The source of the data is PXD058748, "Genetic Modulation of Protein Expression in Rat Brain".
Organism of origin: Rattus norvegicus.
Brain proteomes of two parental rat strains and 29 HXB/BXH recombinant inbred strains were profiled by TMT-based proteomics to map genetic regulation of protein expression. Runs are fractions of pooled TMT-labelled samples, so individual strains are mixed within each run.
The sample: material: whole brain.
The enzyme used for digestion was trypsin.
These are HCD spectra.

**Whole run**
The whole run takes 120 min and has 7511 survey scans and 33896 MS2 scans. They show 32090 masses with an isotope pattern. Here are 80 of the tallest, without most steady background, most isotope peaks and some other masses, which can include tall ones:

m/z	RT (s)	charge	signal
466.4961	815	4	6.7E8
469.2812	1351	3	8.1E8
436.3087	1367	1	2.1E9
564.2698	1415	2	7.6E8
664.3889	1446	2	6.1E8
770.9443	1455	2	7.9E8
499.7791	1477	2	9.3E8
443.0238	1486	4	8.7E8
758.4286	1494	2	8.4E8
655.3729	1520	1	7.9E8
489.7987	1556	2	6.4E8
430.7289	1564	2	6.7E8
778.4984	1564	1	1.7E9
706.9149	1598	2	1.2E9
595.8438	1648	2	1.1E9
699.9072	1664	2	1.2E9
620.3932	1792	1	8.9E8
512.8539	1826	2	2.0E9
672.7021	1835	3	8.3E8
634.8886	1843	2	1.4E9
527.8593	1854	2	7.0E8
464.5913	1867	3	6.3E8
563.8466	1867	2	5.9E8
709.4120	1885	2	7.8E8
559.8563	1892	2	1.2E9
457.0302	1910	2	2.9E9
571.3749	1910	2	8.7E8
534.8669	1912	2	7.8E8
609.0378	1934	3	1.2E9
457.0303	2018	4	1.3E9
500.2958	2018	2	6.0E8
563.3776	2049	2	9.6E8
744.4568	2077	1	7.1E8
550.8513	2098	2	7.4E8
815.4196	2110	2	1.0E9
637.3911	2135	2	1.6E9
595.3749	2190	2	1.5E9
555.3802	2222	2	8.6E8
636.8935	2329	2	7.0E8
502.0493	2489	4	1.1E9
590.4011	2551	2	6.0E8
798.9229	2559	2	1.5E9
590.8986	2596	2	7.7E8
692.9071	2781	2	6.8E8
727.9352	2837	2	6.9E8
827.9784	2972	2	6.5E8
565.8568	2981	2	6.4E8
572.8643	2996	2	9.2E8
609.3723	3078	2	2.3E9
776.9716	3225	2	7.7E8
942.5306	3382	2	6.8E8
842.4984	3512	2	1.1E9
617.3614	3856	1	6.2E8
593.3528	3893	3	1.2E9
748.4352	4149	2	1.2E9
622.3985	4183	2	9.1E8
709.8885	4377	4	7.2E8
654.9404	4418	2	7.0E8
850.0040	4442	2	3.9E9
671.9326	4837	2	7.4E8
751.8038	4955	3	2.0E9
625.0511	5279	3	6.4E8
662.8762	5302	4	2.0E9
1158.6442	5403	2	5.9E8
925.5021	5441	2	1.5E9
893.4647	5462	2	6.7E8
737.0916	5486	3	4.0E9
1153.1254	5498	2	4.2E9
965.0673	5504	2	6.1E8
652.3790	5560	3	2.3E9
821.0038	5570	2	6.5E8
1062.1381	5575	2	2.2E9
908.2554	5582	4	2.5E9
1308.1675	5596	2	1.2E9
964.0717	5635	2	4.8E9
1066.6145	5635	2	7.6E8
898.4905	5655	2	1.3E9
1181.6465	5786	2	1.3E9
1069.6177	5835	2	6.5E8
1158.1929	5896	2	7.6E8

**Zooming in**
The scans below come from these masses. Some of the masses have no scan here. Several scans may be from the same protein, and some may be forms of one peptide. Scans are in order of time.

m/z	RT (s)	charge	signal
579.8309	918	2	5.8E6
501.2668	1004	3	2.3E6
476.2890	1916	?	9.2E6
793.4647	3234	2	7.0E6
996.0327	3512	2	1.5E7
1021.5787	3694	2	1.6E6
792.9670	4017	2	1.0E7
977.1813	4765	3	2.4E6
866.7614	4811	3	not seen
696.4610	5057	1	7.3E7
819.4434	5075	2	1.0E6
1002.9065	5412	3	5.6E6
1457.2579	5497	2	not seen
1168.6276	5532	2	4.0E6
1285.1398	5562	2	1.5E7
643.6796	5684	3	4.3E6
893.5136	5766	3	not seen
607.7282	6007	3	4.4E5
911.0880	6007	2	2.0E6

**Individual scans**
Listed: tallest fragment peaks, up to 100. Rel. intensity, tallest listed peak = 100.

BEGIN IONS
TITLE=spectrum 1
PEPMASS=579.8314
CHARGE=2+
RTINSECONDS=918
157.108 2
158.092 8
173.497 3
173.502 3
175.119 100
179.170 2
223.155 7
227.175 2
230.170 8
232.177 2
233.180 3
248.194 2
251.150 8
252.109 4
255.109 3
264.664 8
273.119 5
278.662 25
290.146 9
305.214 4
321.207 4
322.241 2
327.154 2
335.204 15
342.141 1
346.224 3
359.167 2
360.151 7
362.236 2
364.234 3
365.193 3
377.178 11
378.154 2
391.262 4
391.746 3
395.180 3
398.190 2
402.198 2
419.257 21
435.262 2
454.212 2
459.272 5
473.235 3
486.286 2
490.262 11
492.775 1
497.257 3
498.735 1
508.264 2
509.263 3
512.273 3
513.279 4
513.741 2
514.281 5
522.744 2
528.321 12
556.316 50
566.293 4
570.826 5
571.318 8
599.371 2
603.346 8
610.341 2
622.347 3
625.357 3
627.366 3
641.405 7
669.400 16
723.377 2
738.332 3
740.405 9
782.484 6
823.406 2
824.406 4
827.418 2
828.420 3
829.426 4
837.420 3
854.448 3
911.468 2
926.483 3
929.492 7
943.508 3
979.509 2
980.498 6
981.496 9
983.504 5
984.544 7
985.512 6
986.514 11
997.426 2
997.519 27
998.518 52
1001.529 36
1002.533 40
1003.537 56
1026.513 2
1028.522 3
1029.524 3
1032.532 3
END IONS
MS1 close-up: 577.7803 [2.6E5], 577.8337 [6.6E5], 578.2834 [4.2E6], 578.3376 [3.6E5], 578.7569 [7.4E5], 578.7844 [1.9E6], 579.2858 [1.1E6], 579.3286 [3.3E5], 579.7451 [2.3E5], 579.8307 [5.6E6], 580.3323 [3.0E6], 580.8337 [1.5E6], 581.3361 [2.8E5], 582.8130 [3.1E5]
Suggested sequence: (tmtpro)-NHIISDR - 98%
Assignments: 175.119 (y1) | 290.146 (y2) | 377.178 (y3) | 490.262 (y4) | 603.346 (y5) | 740.405 (y6) | 419.257 (b1) | 556.316 (b2) | 669.400 (b3) | 782.484 (b4) | 391.746 (b4++) | 435.262 (b5++) | 984.544 (b6) | 492.775 (b6++) | 157.108 (y1-H2O) | 158.092 (y1-NH3) | 273.119 (y2-NH3) | 359.167 (y3-H2O) | 360.151 (y3-NH3) | 473.235 (y4-NH3) | 723.377 (y6-NH3) | 391.262 (a1) | 528.321 (a2) | 641.405 (a3) | 570.826 (parent-H2O++) | 571.318 (parent-NH3++) | 364.234 (HII internal) | 305.214 (cleaved tag)

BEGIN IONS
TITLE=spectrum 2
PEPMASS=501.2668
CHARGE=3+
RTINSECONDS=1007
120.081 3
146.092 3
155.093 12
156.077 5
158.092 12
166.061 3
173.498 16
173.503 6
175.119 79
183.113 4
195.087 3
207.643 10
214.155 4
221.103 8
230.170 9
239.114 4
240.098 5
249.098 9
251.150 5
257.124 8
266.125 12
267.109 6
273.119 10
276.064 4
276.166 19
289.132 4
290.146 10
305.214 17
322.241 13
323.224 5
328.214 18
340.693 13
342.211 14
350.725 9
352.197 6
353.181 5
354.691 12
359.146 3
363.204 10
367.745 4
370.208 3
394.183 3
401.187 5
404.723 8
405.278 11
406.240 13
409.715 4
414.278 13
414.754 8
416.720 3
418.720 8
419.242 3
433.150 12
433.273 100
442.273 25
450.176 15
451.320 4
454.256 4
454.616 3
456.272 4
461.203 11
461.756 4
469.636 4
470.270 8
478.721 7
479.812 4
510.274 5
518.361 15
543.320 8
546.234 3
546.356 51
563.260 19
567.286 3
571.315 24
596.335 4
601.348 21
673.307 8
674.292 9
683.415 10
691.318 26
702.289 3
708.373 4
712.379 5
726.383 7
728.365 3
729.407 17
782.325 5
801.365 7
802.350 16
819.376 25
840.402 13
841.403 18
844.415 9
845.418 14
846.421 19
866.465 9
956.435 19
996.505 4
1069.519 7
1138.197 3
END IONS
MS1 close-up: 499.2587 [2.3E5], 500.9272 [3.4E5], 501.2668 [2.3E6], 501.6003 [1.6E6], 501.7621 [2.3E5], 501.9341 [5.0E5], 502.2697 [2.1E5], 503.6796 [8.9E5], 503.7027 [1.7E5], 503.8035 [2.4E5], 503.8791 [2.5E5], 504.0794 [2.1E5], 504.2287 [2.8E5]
Suggested sequence: (tmtpro)-QIHQQLC(cam)DR - 99%
Assignments: 175.119 (y1) | 290.146 (y2) | 450.176 (y3) | 563.260 (y4) | 691.318 (y5) | 819.376 (y6) | 956.435 (y7) | 478.721 (y7++) | 1069.519 (y8) | 433.273 (b1) | 546.356 (b2) | 683.415 (b3) | 342.211 (b3++) | 406.240 (b4++) | 470.270 (b5++) | 158.092 (y1-NH3) | 273.119 (y2-NH3) | 433.150 (y3-NH3) | 546.234 (y4-NH3) | 673.307 (y5-H2O) | 674.292 (y5-NH3) | 801.365 (y6-H2O) | 802.350 (y6-NH3) | 401.187 (y6-H2O++) | 461.756 (b5-NH3++) | 405.278 (a1) | 518.361 (a2) | 251.150 (IH internal) | 257.124 (QQ internal) | 266.125 (HQ internal) | 276.064 (C(cam)D internal) | 370.208 (QQL internal) | 394.183 (HQQ internal) | 305.214 (cleaved tag)

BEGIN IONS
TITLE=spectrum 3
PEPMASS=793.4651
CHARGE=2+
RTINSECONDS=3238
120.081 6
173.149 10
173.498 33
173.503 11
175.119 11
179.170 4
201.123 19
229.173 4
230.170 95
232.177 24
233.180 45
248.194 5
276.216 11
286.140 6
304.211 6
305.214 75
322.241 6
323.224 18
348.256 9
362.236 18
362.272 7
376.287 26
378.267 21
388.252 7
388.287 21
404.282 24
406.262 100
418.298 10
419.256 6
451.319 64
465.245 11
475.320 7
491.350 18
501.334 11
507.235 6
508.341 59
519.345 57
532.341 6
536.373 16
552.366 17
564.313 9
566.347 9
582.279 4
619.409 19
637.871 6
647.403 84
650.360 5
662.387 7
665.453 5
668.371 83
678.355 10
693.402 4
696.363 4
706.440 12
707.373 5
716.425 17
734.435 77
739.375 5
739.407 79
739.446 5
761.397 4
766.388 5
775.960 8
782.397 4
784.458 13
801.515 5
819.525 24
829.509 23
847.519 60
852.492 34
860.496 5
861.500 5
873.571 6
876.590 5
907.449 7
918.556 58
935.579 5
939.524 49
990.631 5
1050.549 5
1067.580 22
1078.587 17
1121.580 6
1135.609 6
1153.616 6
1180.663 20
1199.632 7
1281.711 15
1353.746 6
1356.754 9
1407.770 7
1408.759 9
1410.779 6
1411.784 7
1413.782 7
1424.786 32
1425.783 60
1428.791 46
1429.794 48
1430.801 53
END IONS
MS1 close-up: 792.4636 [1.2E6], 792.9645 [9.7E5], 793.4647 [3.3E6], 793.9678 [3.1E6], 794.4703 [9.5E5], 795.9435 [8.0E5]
Suggested sequence: (tmtpro)-TLQSLAC(cam)GK(tmtpro) - 99%
Assignments: 451.319 (y1) | 508.341 (y2) | 668.371 (y3) | 739.407 (y4) | 852.492 (y5) | 939.524 (y6) | 1067.580 (y7) | 1180.663 (y8) | 406.262 (b1) | 519.345 (b2) | 647.403 (b3) | 734.435 (b4) | 847.519 (b5) | 918.556 (b6) | 1078.587 (b7) | 1135.609 (b8) | 650.360 (y3-H2O) | 1050.549 (y7-NH3) | 501.334 (b2-H2O) | 716.425 (b4-H2O) | 829.509 (b5-H2O) | 378.267 (a1) | 491.350 (a2) | 619.409 (a3) | 706.440 (a4) | 819.525 (a5) | 784.458 (parent-H2O++) | 201.123 (SL internal) | 305.214 (cleaved tag)

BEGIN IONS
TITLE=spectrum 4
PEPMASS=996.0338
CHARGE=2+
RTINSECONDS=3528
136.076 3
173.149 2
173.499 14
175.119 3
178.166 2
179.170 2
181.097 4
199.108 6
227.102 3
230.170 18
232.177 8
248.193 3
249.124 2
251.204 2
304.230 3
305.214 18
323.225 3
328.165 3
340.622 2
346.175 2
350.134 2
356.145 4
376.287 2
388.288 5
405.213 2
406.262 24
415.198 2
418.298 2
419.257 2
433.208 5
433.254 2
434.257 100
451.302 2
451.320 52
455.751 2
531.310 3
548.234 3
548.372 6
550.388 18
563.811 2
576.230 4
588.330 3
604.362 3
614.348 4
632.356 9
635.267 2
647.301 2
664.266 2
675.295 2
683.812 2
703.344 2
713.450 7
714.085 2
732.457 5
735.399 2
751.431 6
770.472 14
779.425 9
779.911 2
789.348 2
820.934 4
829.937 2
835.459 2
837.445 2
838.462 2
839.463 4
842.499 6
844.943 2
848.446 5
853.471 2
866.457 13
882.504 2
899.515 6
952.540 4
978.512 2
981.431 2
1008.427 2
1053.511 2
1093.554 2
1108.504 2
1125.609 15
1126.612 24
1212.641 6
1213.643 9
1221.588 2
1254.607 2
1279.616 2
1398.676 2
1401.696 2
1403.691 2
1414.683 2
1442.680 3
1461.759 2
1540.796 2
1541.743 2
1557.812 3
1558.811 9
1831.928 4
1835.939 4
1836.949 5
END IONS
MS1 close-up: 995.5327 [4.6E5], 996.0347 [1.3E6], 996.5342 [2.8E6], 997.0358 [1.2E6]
Suggested sequence: (tmtpro)-EPTFSPEEGYVK(tmtpro) - 99%
Assignments: 451.320 (y1) | 550.388 (y2) | 713.450 (y3) | 770.472 (y4) | 899.515 (y5) | 1125.609 (y7) | 1212.641 (y8) | 1557.812 (y11) | 434.257 (b1) | 531.310 (b2) | 632.356 (b3) | 779.425 (b4) | 866.457 (b5) | 1221.588 (b8) | 1540.796 (y11-NH3) | 614.348 (b3-H2O) | 848.446 (b5-H2O) | 406.262 (a1) | 604.362 (a3) | 751.431 (a4) | 838.462 (a5) | 181.097 (PT-H2O internal) | 199.108 (PT internal) | 227.102 (PE internal) | 249.124 (TF internal) | 328.165 (PTF-H2O internal) | 346.175 (PTF internal) | 350.134 (EGY internal) | 356.145 (PEE internal) | 433.208 (PTFS internal) | 576.230 (PEEGY internal) | 675.295 (PEEGYV internal) | 136.076 (immonium Y) | 305.214 (cleaved tag) | 1213.643 (y8 iso1)

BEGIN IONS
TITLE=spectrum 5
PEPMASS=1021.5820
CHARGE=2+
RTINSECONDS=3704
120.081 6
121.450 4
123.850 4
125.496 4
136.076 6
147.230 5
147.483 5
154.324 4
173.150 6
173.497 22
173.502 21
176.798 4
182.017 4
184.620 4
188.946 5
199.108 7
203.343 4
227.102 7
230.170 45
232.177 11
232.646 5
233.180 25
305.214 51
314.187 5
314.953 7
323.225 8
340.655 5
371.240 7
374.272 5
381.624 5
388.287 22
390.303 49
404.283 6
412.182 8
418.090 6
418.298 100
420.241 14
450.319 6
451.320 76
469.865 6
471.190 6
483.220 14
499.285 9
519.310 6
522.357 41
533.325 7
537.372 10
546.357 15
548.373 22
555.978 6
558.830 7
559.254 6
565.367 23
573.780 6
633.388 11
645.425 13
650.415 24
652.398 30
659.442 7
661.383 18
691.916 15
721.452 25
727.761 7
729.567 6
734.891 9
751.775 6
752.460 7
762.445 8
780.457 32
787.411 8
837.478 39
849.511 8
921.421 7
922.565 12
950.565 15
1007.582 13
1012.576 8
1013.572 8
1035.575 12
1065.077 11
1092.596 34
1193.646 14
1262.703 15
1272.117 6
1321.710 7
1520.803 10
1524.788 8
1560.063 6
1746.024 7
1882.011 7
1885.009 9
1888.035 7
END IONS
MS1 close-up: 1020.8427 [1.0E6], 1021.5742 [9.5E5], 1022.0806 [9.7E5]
Suggested sequence: (tmtpro)-LFSQGIGGEQAQAK(tmtpro) - 99%
Assignments: 451.320 (y1) | 522.357 (y2) | 650.415 (y3) | 721.452 (y4) | 849.511 (y5) | 1035.575 (y7) | 1092.596 (y8) | 1262.703 (y10) | 418.298 (b1) | 565.367 (b2) | 652.398 (b3) | 780.457 (b4) | 837.478 (b5) | 950.565 (b6) | 1007.582 (b7) | 1193.646 (b9) | 1321.710 (b10) | 1520.803 (b12) | 633.388 (y3-NH3) | 762.445 (b4-H2O) | 390.303 (a1) | 537.372 (a2) | 752.460 (a4) | 922.565 (a6) | 1012.576 (parent-H2O++) | 120.081 (immonium F) | 305.214 (cleaved tag)

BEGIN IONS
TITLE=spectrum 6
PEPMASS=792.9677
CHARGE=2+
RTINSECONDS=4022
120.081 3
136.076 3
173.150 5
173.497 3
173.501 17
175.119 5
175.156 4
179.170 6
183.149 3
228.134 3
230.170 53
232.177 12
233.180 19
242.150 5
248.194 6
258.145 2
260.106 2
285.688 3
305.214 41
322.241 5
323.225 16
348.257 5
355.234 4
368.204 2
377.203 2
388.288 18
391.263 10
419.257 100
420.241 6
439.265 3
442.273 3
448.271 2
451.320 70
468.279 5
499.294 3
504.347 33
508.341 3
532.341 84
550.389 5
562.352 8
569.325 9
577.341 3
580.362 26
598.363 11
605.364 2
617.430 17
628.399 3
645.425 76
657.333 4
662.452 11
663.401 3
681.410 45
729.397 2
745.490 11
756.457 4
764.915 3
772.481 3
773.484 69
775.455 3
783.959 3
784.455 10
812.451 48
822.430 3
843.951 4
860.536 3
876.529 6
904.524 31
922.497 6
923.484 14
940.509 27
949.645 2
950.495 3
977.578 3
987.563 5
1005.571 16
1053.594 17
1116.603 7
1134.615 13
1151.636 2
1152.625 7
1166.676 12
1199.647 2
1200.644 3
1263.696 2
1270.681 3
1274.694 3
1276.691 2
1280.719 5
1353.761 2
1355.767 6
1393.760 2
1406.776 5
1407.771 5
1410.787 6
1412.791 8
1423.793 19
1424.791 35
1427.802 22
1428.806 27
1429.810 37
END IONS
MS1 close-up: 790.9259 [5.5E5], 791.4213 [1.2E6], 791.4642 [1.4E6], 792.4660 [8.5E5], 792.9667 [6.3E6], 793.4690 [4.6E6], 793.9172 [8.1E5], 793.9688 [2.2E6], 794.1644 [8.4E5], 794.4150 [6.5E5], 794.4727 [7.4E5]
Suggested sequence: (tmtpro)-NLLQMTEK(tmtpro) - 99%
Assignments: 451.320 (y1) | 580.362 (y2) | 681.410 (y3) | 812.451 (y4) | 940.509 (y5) | 1053.594 (y6) | 1166.676 (y7) | 419.257 (b1) | 532.341 (b2) | 645.425 (b3) | 773.484 (b4) | 904.524 (b5) | 1005.571 (b6) | 1134.615 (b7) | 562.352 (y2-H2O) | 663.401 (y3-H2O) | 922.497 (y5-H2O) | 923.484 (y5-NH3) | 628.399 (b3-NH3) | 756.457 (b4-NH3) | 987.563 (b6-H2O) | 1116.603 (b7-H2O) | 391.263 (a1) | 504.347 (a2) | 617.430 (a3) | 745.490 (a4) | 876.529 (a5) | 977.578 (a6) | 783.959 (parent-H2O++) | 784.455 (parent-NH3++) | 242.150 (LQ internal) | 260.106 (QM internal) | 355.234 (LLQ internal) | 305.214 (cleaved tag)

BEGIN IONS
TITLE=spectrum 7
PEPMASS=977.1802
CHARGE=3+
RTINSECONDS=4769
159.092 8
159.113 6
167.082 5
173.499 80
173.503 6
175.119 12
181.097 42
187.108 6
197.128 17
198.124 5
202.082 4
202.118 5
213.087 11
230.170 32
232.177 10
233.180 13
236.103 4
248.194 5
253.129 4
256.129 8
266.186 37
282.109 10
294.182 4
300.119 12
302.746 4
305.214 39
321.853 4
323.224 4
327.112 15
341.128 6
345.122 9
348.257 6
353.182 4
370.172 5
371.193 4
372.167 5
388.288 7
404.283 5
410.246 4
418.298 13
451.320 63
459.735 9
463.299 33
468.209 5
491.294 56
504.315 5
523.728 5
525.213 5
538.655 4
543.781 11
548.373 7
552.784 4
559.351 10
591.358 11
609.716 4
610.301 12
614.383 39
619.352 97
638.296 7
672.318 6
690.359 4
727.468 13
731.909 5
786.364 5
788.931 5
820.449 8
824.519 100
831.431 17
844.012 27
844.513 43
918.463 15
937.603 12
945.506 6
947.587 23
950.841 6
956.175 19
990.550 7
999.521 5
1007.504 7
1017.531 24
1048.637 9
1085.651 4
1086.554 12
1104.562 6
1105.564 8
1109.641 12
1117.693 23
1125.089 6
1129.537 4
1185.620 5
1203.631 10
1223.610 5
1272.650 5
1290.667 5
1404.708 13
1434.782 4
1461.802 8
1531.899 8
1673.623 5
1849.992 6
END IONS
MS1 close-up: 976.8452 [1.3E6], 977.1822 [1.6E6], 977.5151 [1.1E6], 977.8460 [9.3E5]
Suggested sequence: (tmtpro)-WQPDSVSVSNPSC(cam)PM(ox)IPLYK(tmtpro) - 90%
Assignments: 451.320 (y1) | 614.383 (y2) | 727.468 (y3) | 824.519 (y4) | 937.603 (y5) | 491.294 (b1) | 619.352 (b2) | 831.431 (b4) | 918.463 (b5) | 1017.531 (b6) | 1104.562 (b7) | 1203.631 (b8) | 1290.667 (b9) | 1404.708 (b10) | 1117.693 (y7-CH4SO) | 1461.802 (y10-CH4SO) | 999.521 (b6-H2O) | 1086.554 (b7-H2O) | 1185.620 (b8-H2O) | 1272.650 (b9-H2O) | 463.299 (a1) | 282.109 (PDS-H2O internal) | 300.119 (PDS internal) | 327.112 (PSC(cam)-H2O internal) | 345.122 (PSC(cam) internal) | 159.092 (immonium W) | 305.214 (cleaved tag)

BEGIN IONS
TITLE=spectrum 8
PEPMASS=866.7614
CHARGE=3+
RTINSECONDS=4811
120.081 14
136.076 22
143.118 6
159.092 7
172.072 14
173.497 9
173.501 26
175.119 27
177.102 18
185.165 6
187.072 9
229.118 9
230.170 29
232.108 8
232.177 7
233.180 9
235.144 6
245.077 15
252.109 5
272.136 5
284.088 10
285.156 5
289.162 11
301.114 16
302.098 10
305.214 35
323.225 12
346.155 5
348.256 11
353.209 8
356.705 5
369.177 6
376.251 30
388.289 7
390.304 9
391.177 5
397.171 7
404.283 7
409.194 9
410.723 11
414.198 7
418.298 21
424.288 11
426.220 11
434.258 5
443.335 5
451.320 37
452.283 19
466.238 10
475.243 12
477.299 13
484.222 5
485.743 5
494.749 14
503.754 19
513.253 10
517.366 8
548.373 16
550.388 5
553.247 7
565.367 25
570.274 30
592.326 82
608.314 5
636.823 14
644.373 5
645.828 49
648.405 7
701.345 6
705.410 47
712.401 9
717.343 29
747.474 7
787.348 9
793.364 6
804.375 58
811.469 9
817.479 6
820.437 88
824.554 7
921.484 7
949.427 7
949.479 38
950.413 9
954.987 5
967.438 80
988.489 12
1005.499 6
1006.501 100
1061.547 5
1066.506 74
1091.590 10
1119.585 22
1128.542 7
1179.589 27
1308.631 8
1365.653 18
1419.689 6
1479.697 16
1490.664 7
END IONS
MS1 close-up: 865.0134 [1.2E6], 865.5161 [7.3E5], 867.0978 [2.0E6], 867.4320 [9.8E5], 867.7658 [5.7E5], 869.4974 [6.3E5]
Suggested sequence: (tmtpro)-ATDLDEGLNGEIVYSFGSHNR - 99%
Assignments: 175.119 (y1) | 289.162 (y2) | 426.220 (y3) | 513.253 (y4) | 570.274 (y5) | 717.343 (y6) | 804.375 (y7) | 967.438 (y8) | 484.222 (y8++) | 1066.506 (y9) | 1179.589 (y10) | 1308.631 (y11) | 1365.653 (y12) | 1479.697 (y13) | 376.251 (b1) | 477.299 (b2) | 592.326 (b3) | 705.410 (b4) | 820.437 (b5) | 949.479 (b6) | 1006.501 (b7) | 1119.585 (b8) | 1419.689 (b11) | 272.136 (y2-NH3) | 409.194 (y3-NH3) | 553.247 (y5-NH3) | 787.348 (y7-NH3) | 949.427 (y8-H2O) | 950.413 (y8-NH3) | 988.489 (b7-H2O) | 348.256 (a1) | 921.484 (a6) | 1091.590 (a8) | 172.072 (NG internal) | 187.072 (EG internal) | 229.118 (DL internal) | 245.077 (DE internal) | 252.109 (HN internal) | 284.088 (DEG-H2O internal) | 285.156 (GLN internal) | 301.114 (NGE internal) | 302.098 (DEG internal) | 414.198 (EGLN internal) | 120.081 (immonium F) | 136.076 (immonium Y) | 305.214 (cleaved tag)

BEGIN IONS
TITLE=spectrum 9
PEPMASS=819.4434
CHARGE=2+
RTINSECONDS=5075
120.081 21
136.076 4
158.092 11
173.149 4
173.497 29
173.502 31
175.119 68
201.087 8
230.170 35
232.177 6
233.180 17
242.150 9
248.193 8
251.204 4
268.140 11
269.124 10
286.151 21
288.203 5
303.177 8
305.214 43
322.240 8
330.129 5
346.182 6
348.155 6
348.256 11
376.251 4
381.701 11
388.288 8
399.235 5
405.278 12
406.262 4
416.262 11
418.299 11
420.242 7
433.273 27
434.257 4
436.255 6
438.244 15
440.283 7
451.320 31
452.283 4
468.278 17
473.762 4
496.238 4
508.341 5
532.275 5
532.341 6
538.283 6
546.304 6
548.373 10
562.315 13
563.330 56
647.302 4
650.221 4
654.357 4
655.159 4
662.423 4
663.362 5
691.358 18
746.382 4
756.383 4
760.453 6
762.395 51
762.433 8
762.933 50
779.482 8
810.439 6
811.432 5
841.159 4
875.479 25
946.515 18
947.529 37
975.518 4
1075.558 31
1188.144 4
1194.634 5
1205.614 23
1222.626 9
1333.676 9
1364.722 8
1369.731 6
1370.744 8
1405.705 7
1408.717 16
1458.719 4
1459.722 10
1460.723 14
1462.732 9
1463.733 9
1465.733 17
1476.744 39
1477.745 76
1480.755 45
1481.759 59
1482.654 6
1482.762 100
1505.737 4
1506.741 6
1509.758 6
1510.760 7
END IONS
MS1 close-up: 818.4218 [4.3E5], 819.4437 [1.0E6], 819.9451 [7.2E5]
Suggested sequence: (tmtpro)-QEEALAEFLQR - 99%
Assignments: 175.119 (y1) | 303.177 (y2) | 416.262 (y3) | 563.330 (y4) | 947.529 (y8) | 1205.614 (y10) | 433.273 (b1) | 562.315 (b2) | 691.358 (b3) | 762.395 (b4) | 875.479 (b5) | 946.515 (b6) | 1075.558 (b7) | 1222.626 (b8) | 158.092 (y1-NH3) | 286.151 (y2-NH3) | 399.235 (y3-NH3) | 546.304 (y4-NH3) | 746.382 (y6-NH3) | 405.278 (a1) | 663.362 (a3) | 1194.634 (a8) | 810.439 (parent-H2O++) | 330.129 (EEA internal) | 348.155 (AEF internal) | 120.081 (immonium F) | 305.214 (cleaved tag)

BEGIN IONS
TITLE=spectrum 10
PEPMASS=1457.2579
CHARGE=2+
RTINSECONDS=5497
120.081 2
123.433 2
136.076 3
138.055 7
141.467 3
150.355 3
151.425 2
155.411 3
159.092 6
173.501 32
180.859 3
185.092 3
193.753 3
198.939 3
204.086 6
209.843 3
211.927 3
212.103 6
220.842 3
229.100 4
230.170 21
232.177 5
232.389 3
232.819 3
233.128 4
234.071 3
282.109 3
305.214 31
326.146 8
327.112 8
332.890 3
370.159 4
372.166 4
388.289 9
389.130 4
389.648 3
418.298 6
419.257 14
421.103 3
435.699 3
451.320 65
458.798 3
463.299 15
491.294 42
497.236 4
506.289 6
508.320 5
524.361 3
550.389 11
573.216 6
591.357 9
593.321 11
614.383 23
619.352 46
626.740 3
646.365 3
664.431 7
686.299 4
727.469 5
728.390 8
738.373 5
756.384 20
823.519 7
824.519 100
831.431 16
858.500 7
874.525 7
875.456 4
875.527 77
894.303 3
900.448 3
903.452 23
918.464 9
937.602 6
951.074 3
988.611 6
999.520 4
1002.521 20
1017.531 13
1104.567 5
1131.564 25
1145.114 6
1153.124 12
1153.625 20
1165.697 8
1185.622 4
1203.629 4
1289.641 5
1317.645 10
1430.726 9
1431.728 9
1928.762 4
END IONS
Relative to scan 7, the neutral mass is about 16.02 Da lighter. Recurring here: scan 7's b6, b7, b8, y1, y2, y3, y4 and y5.
Suggested sequence: (tmtpro)-WQPDSVSVSNPSC(cam)PMIPLYK(tmtpro) - 99%
Assignments: 451.320 (y1) | 614.383 (y2) | 727.469 (y3) | 824.519 (y4) | 937.602 (y5) | 1165.697 (y7) | 491.294 (b1) | 619.352 (b2) | 831.431 (b4) | 918.464 (b5) | 1017.531 (b6) | 1104.567 (b7) | 1203.629 (b8) | 900.448 (b5-H2O) | 999.520 (b6-H2O) | 1185.622 (b8-H2O) | 463.299 (a1) | 591.357 (a2) | 389.130 (C(cam)PM internal) | 573.216 (PSC(cam)PM internal) | 686.299 (PSC(cam)PMI internal) | 136.076 (immonium Y) | 159.092 (immonium W) | 305.214 (cleaved tag)

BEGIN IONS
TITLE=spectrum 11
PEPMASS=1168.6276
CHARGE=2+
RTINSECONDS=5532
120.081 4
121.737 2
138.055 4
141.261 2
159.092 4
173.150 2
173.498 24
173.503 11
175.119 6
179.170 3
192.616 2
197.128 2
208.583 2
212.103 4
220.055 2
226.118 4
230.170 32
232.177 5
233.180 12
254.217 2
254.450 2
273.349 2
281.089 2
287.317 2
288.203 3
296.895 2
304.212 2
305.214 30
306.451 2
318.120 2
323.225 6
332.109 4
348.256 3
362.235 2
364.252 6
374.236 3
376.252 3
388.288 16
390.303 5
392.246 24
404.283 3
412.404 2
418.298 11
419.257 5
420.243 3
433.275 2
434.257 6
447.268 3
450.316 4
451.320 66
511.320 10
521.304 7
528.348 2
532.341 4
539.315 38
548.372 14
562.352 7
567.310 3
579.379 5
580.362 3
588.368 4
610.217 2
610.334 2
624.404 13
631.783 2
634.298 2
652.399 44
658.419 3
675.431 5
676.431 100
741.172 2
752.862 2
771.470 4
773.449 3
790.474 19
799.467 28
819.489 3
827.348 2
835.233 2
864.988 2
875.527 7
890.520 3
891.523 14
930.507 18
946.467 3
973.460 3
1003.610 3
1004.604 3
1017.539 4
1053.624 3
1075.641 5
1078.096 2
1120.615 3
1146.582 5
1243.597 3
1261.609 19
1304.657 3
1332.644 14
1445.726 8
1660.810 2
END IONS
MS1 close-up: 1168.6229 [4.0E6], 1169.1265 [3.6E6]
Suggested sequence: (tmtpro)-SFIFMSEDALTNPQK(tmtpro) - 99%
Assignments: 451.320 (y1) | 579.379 (y2) | 676.431 (y3) | 790.474 (y4) | 891.523 (y5) | 1004.604 (y6) | 1075.641 (y7) | 392.246 (b1) | 539.315 (b2) | 652.399 (b3) | 799.467 (b4) | 930.507 (b5) | 1017.539 (b6) | 1146.582 (b7) | 1261.609 (b8) | 1332.644 (b9) | 1445.726 (b10) | 1660.810 (b12) | 562.352 (y2-NH3) | 658.419 (y3-H2O) | 773.449 (y4-NH3) | 521.304 (b2-H2O) | 1243.597 (b8-H2O) | 364.252 (a1) | 511.320 (a2) | 624.404 (a3) | 771.470 (a4) | 1304.657 (a9) | 212.103 (NP internal) | 226.118 (PQ internal) | 332.109 (SED internal) | 120.081 (immonium F) | 305.214 (cleaved tag)

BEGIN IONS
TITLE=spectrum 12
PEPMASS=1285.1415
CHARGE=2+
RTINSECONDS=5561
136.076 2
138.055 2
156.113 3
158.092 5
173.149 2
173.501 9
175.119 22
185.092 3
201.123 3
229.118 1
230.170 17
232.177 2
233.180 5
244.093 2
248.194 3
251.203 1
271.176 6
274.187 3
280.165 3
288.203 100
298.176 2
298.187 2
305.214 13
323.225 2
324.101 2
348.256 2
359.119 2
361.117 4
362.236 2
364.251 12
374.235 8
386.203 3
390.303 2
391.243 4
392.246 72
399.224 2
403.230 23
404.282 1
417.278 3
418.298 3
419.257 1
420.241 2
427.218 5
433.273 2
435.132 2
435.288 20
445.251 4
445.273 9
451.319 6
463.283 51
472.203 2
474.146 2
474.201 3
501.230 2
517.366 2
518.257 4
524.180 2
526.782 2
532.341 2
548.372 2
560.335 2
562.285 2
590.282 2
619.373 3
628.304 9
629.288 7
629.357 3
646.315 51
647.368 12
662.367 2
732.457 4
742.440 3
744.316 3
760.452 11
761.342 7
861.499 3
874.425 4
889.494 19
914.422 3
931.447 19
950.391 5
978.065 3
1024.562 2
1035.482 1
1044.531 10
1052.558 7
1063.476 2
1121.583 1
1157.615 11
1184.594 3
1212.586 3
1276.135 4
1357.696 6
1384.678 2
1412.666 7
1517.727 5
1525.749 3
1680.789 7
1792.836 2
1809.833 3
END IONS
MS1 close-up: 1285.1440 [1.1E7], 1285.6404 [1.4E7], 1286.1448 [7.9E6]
Suggested sequence: (tmtpro)-SAPSLEYC(cam)AELLGLDQDDLR - 99%
Assignments: 175.119 (y1) | 288.203 (y2) | 403.230 (y3) | 518.257 (y4) | 646.315 (y5) | 761.342 (y6) | 874.425 (y7) | 931.447 (y8) | 1044.531 (y9) | 1157.615 (y10) | 1357.696 (y12) | 1517.727 (y13) | 1680.789 (y14) | 1809.833 (y15) | 392.246 (b1) | 463.283 (b2) | 560.335 (b3) | 647.368 (b4) | 760.452 (b5) | 889.494 (b6) | 1052.558 (b7) | 1212.586 (b8) | 1412.666 (b10) | 1525.749 (b11) | 158.092 (y1-NH3) | 271.176 (y2-NH3) | 386.203 (y3-NH3) | 501.230 (y4-NH3) | 628.304 (y5-H2O) | 629.288 (y5-NH3) | 744.316 (y6-NH3) | 914.422 (y8-NH3) | 445.273 (b2-H2O) | 629.357 (b4-H2O) | 742.440 (b5-H2O) | 364.251 (a1) | 435.288 (a2) | 532.341 (a3) | 619.373 (a4) | 732.457 (a5) | 861.499 (a6) | 1024.562 (a7) | 1184.594 (a8) | 1384.678 (a10) | 1276.135 (parent-H2O++) | 185.092 (PS internal) | 201.123 (SL internal) | 229.118 (LD internal) | 244.093 (DQ internal) | 280.165 (PSL-H2O internal) | 298.176 (PSL internal) | 324.101 (YC(cam) internal) | 359.119 (DQD internal) | 361.117 (C(cam)AE internal) | 399.224 (LGLD internal) | 427.218 (PSLE internal) | 472.203 (LDQD internal) | 474.146 (DQDD internal) | 474.201 (C(cam)AEL internal) | 524.180 (EYC(cam)A internal) | 590.282 (PSLEY internal) | 136.076 (immonium Y) | 305.214 (cleaved tag)

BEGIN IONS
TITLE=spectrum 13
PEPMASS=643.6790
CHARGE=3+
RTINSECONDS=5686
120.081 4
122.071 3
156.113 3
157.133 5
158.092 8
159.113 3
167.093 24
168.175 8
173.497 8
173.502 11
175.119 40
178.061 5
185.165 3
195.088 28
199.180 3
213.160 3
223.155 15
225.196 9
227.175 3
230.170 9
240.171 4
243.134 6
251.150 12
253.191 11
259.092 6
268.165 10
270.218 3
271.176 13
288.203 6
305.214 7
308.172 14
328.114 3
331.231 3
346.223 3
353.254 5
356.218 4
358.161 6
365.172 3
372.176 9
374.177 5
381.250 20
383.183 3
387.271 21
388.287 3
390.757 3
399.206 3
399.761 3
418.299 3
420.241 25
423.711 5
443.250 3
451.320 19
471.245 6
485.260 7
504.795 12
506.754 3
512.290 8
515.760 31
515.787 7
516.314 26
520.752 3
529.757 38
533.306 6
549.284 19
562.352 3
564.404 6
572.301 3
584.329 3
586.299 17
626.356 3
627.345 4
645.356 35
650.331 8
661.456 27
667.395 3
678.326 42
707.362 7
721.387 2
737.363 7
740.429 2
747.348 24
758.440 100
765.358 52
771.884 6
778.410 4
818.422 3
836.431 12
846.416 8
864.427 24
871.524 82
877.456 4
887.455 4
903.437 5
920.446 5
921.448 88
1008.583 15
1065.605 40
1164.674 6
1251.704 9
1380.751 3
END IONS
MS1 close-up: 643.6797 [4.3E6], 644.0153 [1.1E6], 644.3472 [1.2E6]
Suggested sequence: (tmtpro)-DEESVGHLLEEVLR - 99%
Assignments: 175.119 (y1) | 288.203 (y2) | 387.271 (y3) | 516.314 (y4) | 645.356 (y5) | 758.440 (y6) | 871.524 (y7) | 1008.583 (y8) | 504.795 (y8++) | 1065.605 (y9) | 533.306 (y9++) | 1164.674 (y10) | 1251.704 (y11) | 626.356 (y11++) | 1380.751 (y12) | 420.241 (b1) | 549.284 (b2) | 678.326 (b3) | 765.358 (b4) | 864.427 (b5) | 921.448 (b6) | 529.757 (b7++) | 586.299 (b8++) | 707.362 (b10++) | 771.884 (b11++) | 158.092 (y1-NH3) | 271.176 (y2-NH3) | 627.345 (y5-H2O) | 740.429 (y6-H2O) | 747.348 (b4-H2O) | 846.416 (b5-H2O) | 903.437 (b6-H2O) | 520.752 (b7-H2O++) | 650.331 (a3) | 737.363 (a4) | 836.431 (a5) | 167.093 (GH-CO internal) | 185.165 (VL-CO internal) | 195.088 (GH internal) | 199.180 (LL-CO internal) | 213.160 (VL internal) | 223.155 (HL-CO internal) | 227.175 (LL internal) | 243.134 (LE internal) | 251.150 (HL internal) | 259.092 (EE internal) | 308.172 (GHL internal) | 356.218 (LLE internal) | 358.161 (EEV internal) | 372.176 (LEE internal) | 471.245 (LEEV internal) | 485.260 (LLEE internal) | 305.214 (cleaved tag)

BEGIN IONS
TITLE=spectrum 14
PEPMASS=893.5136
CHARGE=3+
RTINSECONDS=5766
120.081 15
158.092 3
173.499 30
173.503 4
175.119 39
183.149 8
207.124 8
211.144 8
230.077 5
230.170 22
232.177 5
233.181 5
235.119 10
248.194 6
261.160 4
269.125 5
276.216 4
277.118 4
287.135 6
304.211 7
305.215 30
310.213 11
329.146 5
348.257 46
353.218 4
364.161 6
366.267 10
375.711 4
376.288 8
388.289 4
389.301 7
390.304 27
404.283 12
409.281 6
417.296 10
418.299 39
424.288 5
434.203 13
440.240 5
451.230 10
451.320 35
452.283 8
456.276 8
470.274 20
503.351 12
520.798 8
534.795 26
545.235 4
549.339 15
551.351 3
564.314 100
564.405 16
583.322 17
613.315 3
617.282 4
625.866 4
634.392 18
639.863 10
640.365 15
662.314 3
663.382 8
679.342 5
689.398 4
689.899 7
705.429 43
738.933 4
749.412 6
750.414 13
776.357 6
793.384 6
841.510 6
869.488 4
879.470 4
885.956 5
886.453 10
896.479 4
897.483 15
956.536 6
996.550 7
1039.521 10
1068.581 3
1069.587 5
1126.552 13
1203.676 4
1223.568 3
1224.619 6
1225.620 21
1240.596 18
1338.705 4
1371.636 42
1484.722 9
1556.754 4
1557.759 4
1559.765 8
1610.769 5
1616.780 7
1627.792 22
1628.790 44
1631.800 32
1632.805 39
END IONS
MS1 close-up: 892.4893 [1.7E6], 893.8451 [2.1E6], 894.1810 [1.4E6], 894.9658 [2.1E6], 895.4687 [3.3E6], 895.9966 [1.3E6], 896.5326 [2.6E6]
Suggested sequence: (tmtpro)-VVMAPHEPLVVFVDNYIK(tmtpro) - 99%
Assignments: 451.320 (y1) | 564.405 (y2) | 841.510 (y4) | 956.536 (y5) | 404.283 (b1) | 503.351 (b2) | 634.392 (b3) | 705.429 (b4) | 470.274 (b6++) | 1068.581 (b7) | 534.795 (b7++) | 583.322 (b8++) | 639.863 (b9++) | 689.398 (b10++) | 738.933 (b11++) | 376.288 (a1) | 310.213 (PLV internal) | 329.146 (VDN internal) | 364.161 (PHE internal) | 409.281 (PLVV internal) | 120.081 (immonium F) | 305.215 (cleaved tag) | 689.899 (b10++ iso1)

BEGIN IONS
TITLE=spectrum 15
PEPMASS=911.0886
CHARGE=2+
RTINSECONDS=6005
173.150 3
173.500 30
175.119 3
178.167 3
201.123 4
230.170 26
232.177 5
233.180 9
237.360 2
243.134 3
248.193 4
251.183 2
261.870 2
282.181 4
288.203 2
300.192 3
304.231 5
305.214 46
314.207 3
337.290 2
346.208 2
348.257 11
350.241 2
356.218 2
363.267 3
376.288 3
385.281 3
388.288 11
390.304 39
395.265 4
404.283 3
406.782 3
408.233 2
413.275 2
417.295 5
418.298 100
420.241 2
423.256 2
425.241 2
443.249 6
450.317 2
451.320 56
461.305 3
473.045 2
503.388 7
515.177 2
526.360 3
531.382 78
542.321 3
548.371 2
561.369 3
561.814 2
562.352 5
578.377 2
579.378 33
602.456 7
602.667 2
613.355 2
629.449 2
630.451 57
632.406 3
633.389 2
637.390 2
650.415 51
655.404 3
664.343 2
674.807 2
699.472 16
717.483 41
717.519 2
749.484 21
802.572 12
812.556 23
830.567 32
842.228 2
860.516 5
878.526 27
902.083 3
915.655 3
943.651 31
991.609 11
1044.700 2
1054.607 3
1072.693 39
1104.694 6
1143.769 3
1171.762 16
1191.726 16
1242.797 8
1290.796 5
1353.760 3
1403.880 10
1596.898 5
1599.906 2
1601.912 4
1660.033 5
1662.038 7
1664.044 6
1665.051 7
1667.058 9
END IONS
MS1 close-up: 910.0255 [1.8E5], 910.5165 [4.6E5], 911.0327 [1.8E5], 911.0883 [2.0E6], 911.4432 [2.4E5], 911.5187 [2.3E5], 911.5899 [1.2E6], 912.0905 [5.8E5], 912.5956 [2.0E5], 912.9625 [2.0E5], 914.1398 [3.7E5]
Suggested sequence: (tmtpro)-ILVSLIEVAQK(tmtpro) - 99%
Assignments: 451.320 (y1) | 579.378 (y2) | 650.415 (y3) | 749.484 (y4) | 878.526 (y5) | 991.609 (y6) | 1104.694 (y7) | 1191.726 (y8) | 1290.796 (y9) | 1403.880 (y10) | 418.298 (b1) | 531.382 (b2) | 630.451 (b3) | 717.483 (b4) | 830.567 (b5) | 943.651 (b6) | 1072.693 (b7) | 1171.762 (b8) | 1242.797 (b9) | 561.369 (y2-H2O) | 562.352 (y2-NH3) | 632.406 (y3-H2O) | 633.389 (y3-NH3) | 860.516 (y5-H2O) | 637.390 (y9-NH3++) | 699.472 (b4-H2O) | 812.556 (b5-H2O) | 390.304 (a1) | 503.388 (a2) | 602.456 (a3) | 802.572 (a5) | 915.655 (a6) | 1044.700 (a7) | 1143.769 (a8) | 902.083 (parent-H2O++) | 201.123 (SL internal) | 243.134 (IE internal) | 282.181 (LVS-H2O internal) | 300.192 (LVS internal) | 314.207 (SLI internal) | 356.218 (LIE internal) | 413.275 (LVSL internal) | 443.249 (SLIE internal) | 305.214 (cleaved tag)

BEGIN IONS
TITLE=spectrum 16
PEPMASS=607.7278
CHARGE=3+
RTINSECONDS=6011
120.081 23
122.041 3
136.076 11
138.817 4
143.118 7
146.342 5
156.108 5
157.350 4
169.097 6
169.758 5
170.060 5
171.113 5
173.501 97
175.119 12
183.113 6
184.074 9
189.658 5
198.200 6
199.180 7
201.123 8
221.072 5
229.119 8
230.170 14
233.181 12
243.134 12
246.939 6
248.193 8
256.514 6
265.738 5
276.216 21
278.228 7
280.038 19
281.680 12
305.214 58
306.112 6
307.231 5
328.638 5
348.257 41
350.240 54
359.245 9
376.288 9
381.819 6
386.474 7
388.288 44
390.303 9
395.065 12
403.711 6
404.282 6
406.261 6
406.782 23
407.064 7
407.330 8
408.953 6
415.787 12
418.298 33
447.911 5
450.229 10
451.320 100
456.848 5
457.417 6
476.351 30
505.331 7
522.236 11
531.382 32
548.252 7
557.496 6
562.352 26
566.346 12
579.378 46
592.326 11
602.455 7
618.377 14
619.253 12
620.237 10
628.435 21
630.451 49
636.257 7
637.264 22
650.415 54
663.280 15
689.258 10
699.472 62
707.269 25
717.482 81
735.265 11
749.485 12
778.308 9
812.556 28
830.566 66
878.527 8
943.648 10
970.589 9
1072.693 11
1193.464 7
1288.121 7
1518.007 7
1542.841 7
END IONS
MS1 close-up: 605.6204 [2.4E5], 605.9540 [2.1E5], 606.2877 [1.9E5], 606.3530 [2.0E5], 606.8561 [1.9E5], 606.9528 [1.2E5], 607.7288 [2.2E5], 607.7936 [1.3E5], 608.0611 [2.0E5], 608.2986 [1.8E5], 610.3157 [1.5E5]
Same neutral mass as scan 15, in a different charge state and at about the same time. The peaks in common include scan 15's b5, b6, b7, y1, y2, y3, y4 and y5.
Suggested sequence: (tmtpro)-ILVSLIEVAQK(tmtpro) - 99%
Assignments: 451.320 (y1) | 579.378 (y2) | 650.415 (y3) | 749.485 (y4) | 878.527 (y5) | 418.298 (b1) | 531.382 (b2) | 630.451 (b3) | 717.482 (b4) | 830.566 (b5) | 943.648 (b6) | 1072.693 (b7) | 562.352 (y2-NH3) | 281.680 (y2-NH3++) | 699.472 (b4-H2O) | 812.556 (b5-H2O) | 390.303 (a1) | 602.455 (a3) | 305.214 (cleaved tag)

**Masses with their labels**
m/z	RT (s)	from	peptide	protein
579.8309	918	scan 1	(tmtpro)-NHIISDR	Cul4a
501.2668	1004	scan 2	(tmtpro)-QIHQQLC(cam)DR	Tubulin-specific chaperone D (A6HLP7)
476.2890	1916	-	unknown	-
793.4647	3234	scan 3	(tmtpro)-TLQSLAC(cam)GK(tmtpro)	Cul4a
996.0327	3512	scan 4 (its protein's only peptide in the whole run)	(tmtpro)-EPTFSPEEGYVK(tmtpro)	Eml1 (rests on one peptide)
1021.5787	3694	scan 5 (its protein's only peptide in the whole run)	(tmtpro)-LFSQGIGGEQAQAK(tmtpro)	Cog4 (rests on one peptide)
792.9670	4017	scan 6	(tmtpro)-NLLQMTEK(tmtpro)	Nf1
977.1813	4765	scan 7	(tmtpro)-WQPDSVSVSNPSC(cam)PM(ox)IPLYK(tmtpro)	Cpm
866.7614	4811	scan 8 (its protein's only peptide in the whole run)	(tmtpro)-ATDLDEGLNGEIVYSFGSHNR	Pcdhgc3 (rests on one peptide)
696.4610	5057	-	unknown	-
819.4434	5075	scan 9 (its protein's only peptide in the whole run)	(tmtpro)-QEEALAEFLQR	Vps18 (rests on one peptide)
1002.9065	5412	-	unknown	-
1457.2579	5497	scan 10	(tmtpro)-WQPDSVSVSNPSC(cam)PMIPLYK(tmtpro)	Cpm
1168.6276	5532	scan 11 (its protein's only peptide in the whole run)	(tmtpro)-SFIFMSEDALTNPQK(tmtpro)	Arb2a (rests on one peptide)
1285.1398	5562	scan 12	(tmtpro)-SAPSLEYC(cam)AELLGLDQDDLR	Myo6
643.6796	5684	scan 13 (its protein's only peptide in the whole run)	(tmtpro)-DEESVGHLLEEVLR	Crppa (rests on one peptide)
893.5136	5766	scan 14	(tmtpro)-VVMAPHEPLVVFVDNYIK(tmtpro)	Vps53
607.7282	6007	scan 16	(tmtpro)-ILVSLIEVAQK(tmtpro)	Ubac1
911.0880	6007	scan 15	(tmtpro)-ILVSLIEVAQK(tmtpro)	Ubac1

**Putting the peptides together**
- Scans 1 and 3: 2 peptides of Cullin-4A (Cul4a, B2RYJ3). These scans cover residues 180-186 and 627-635 of its 759 residues.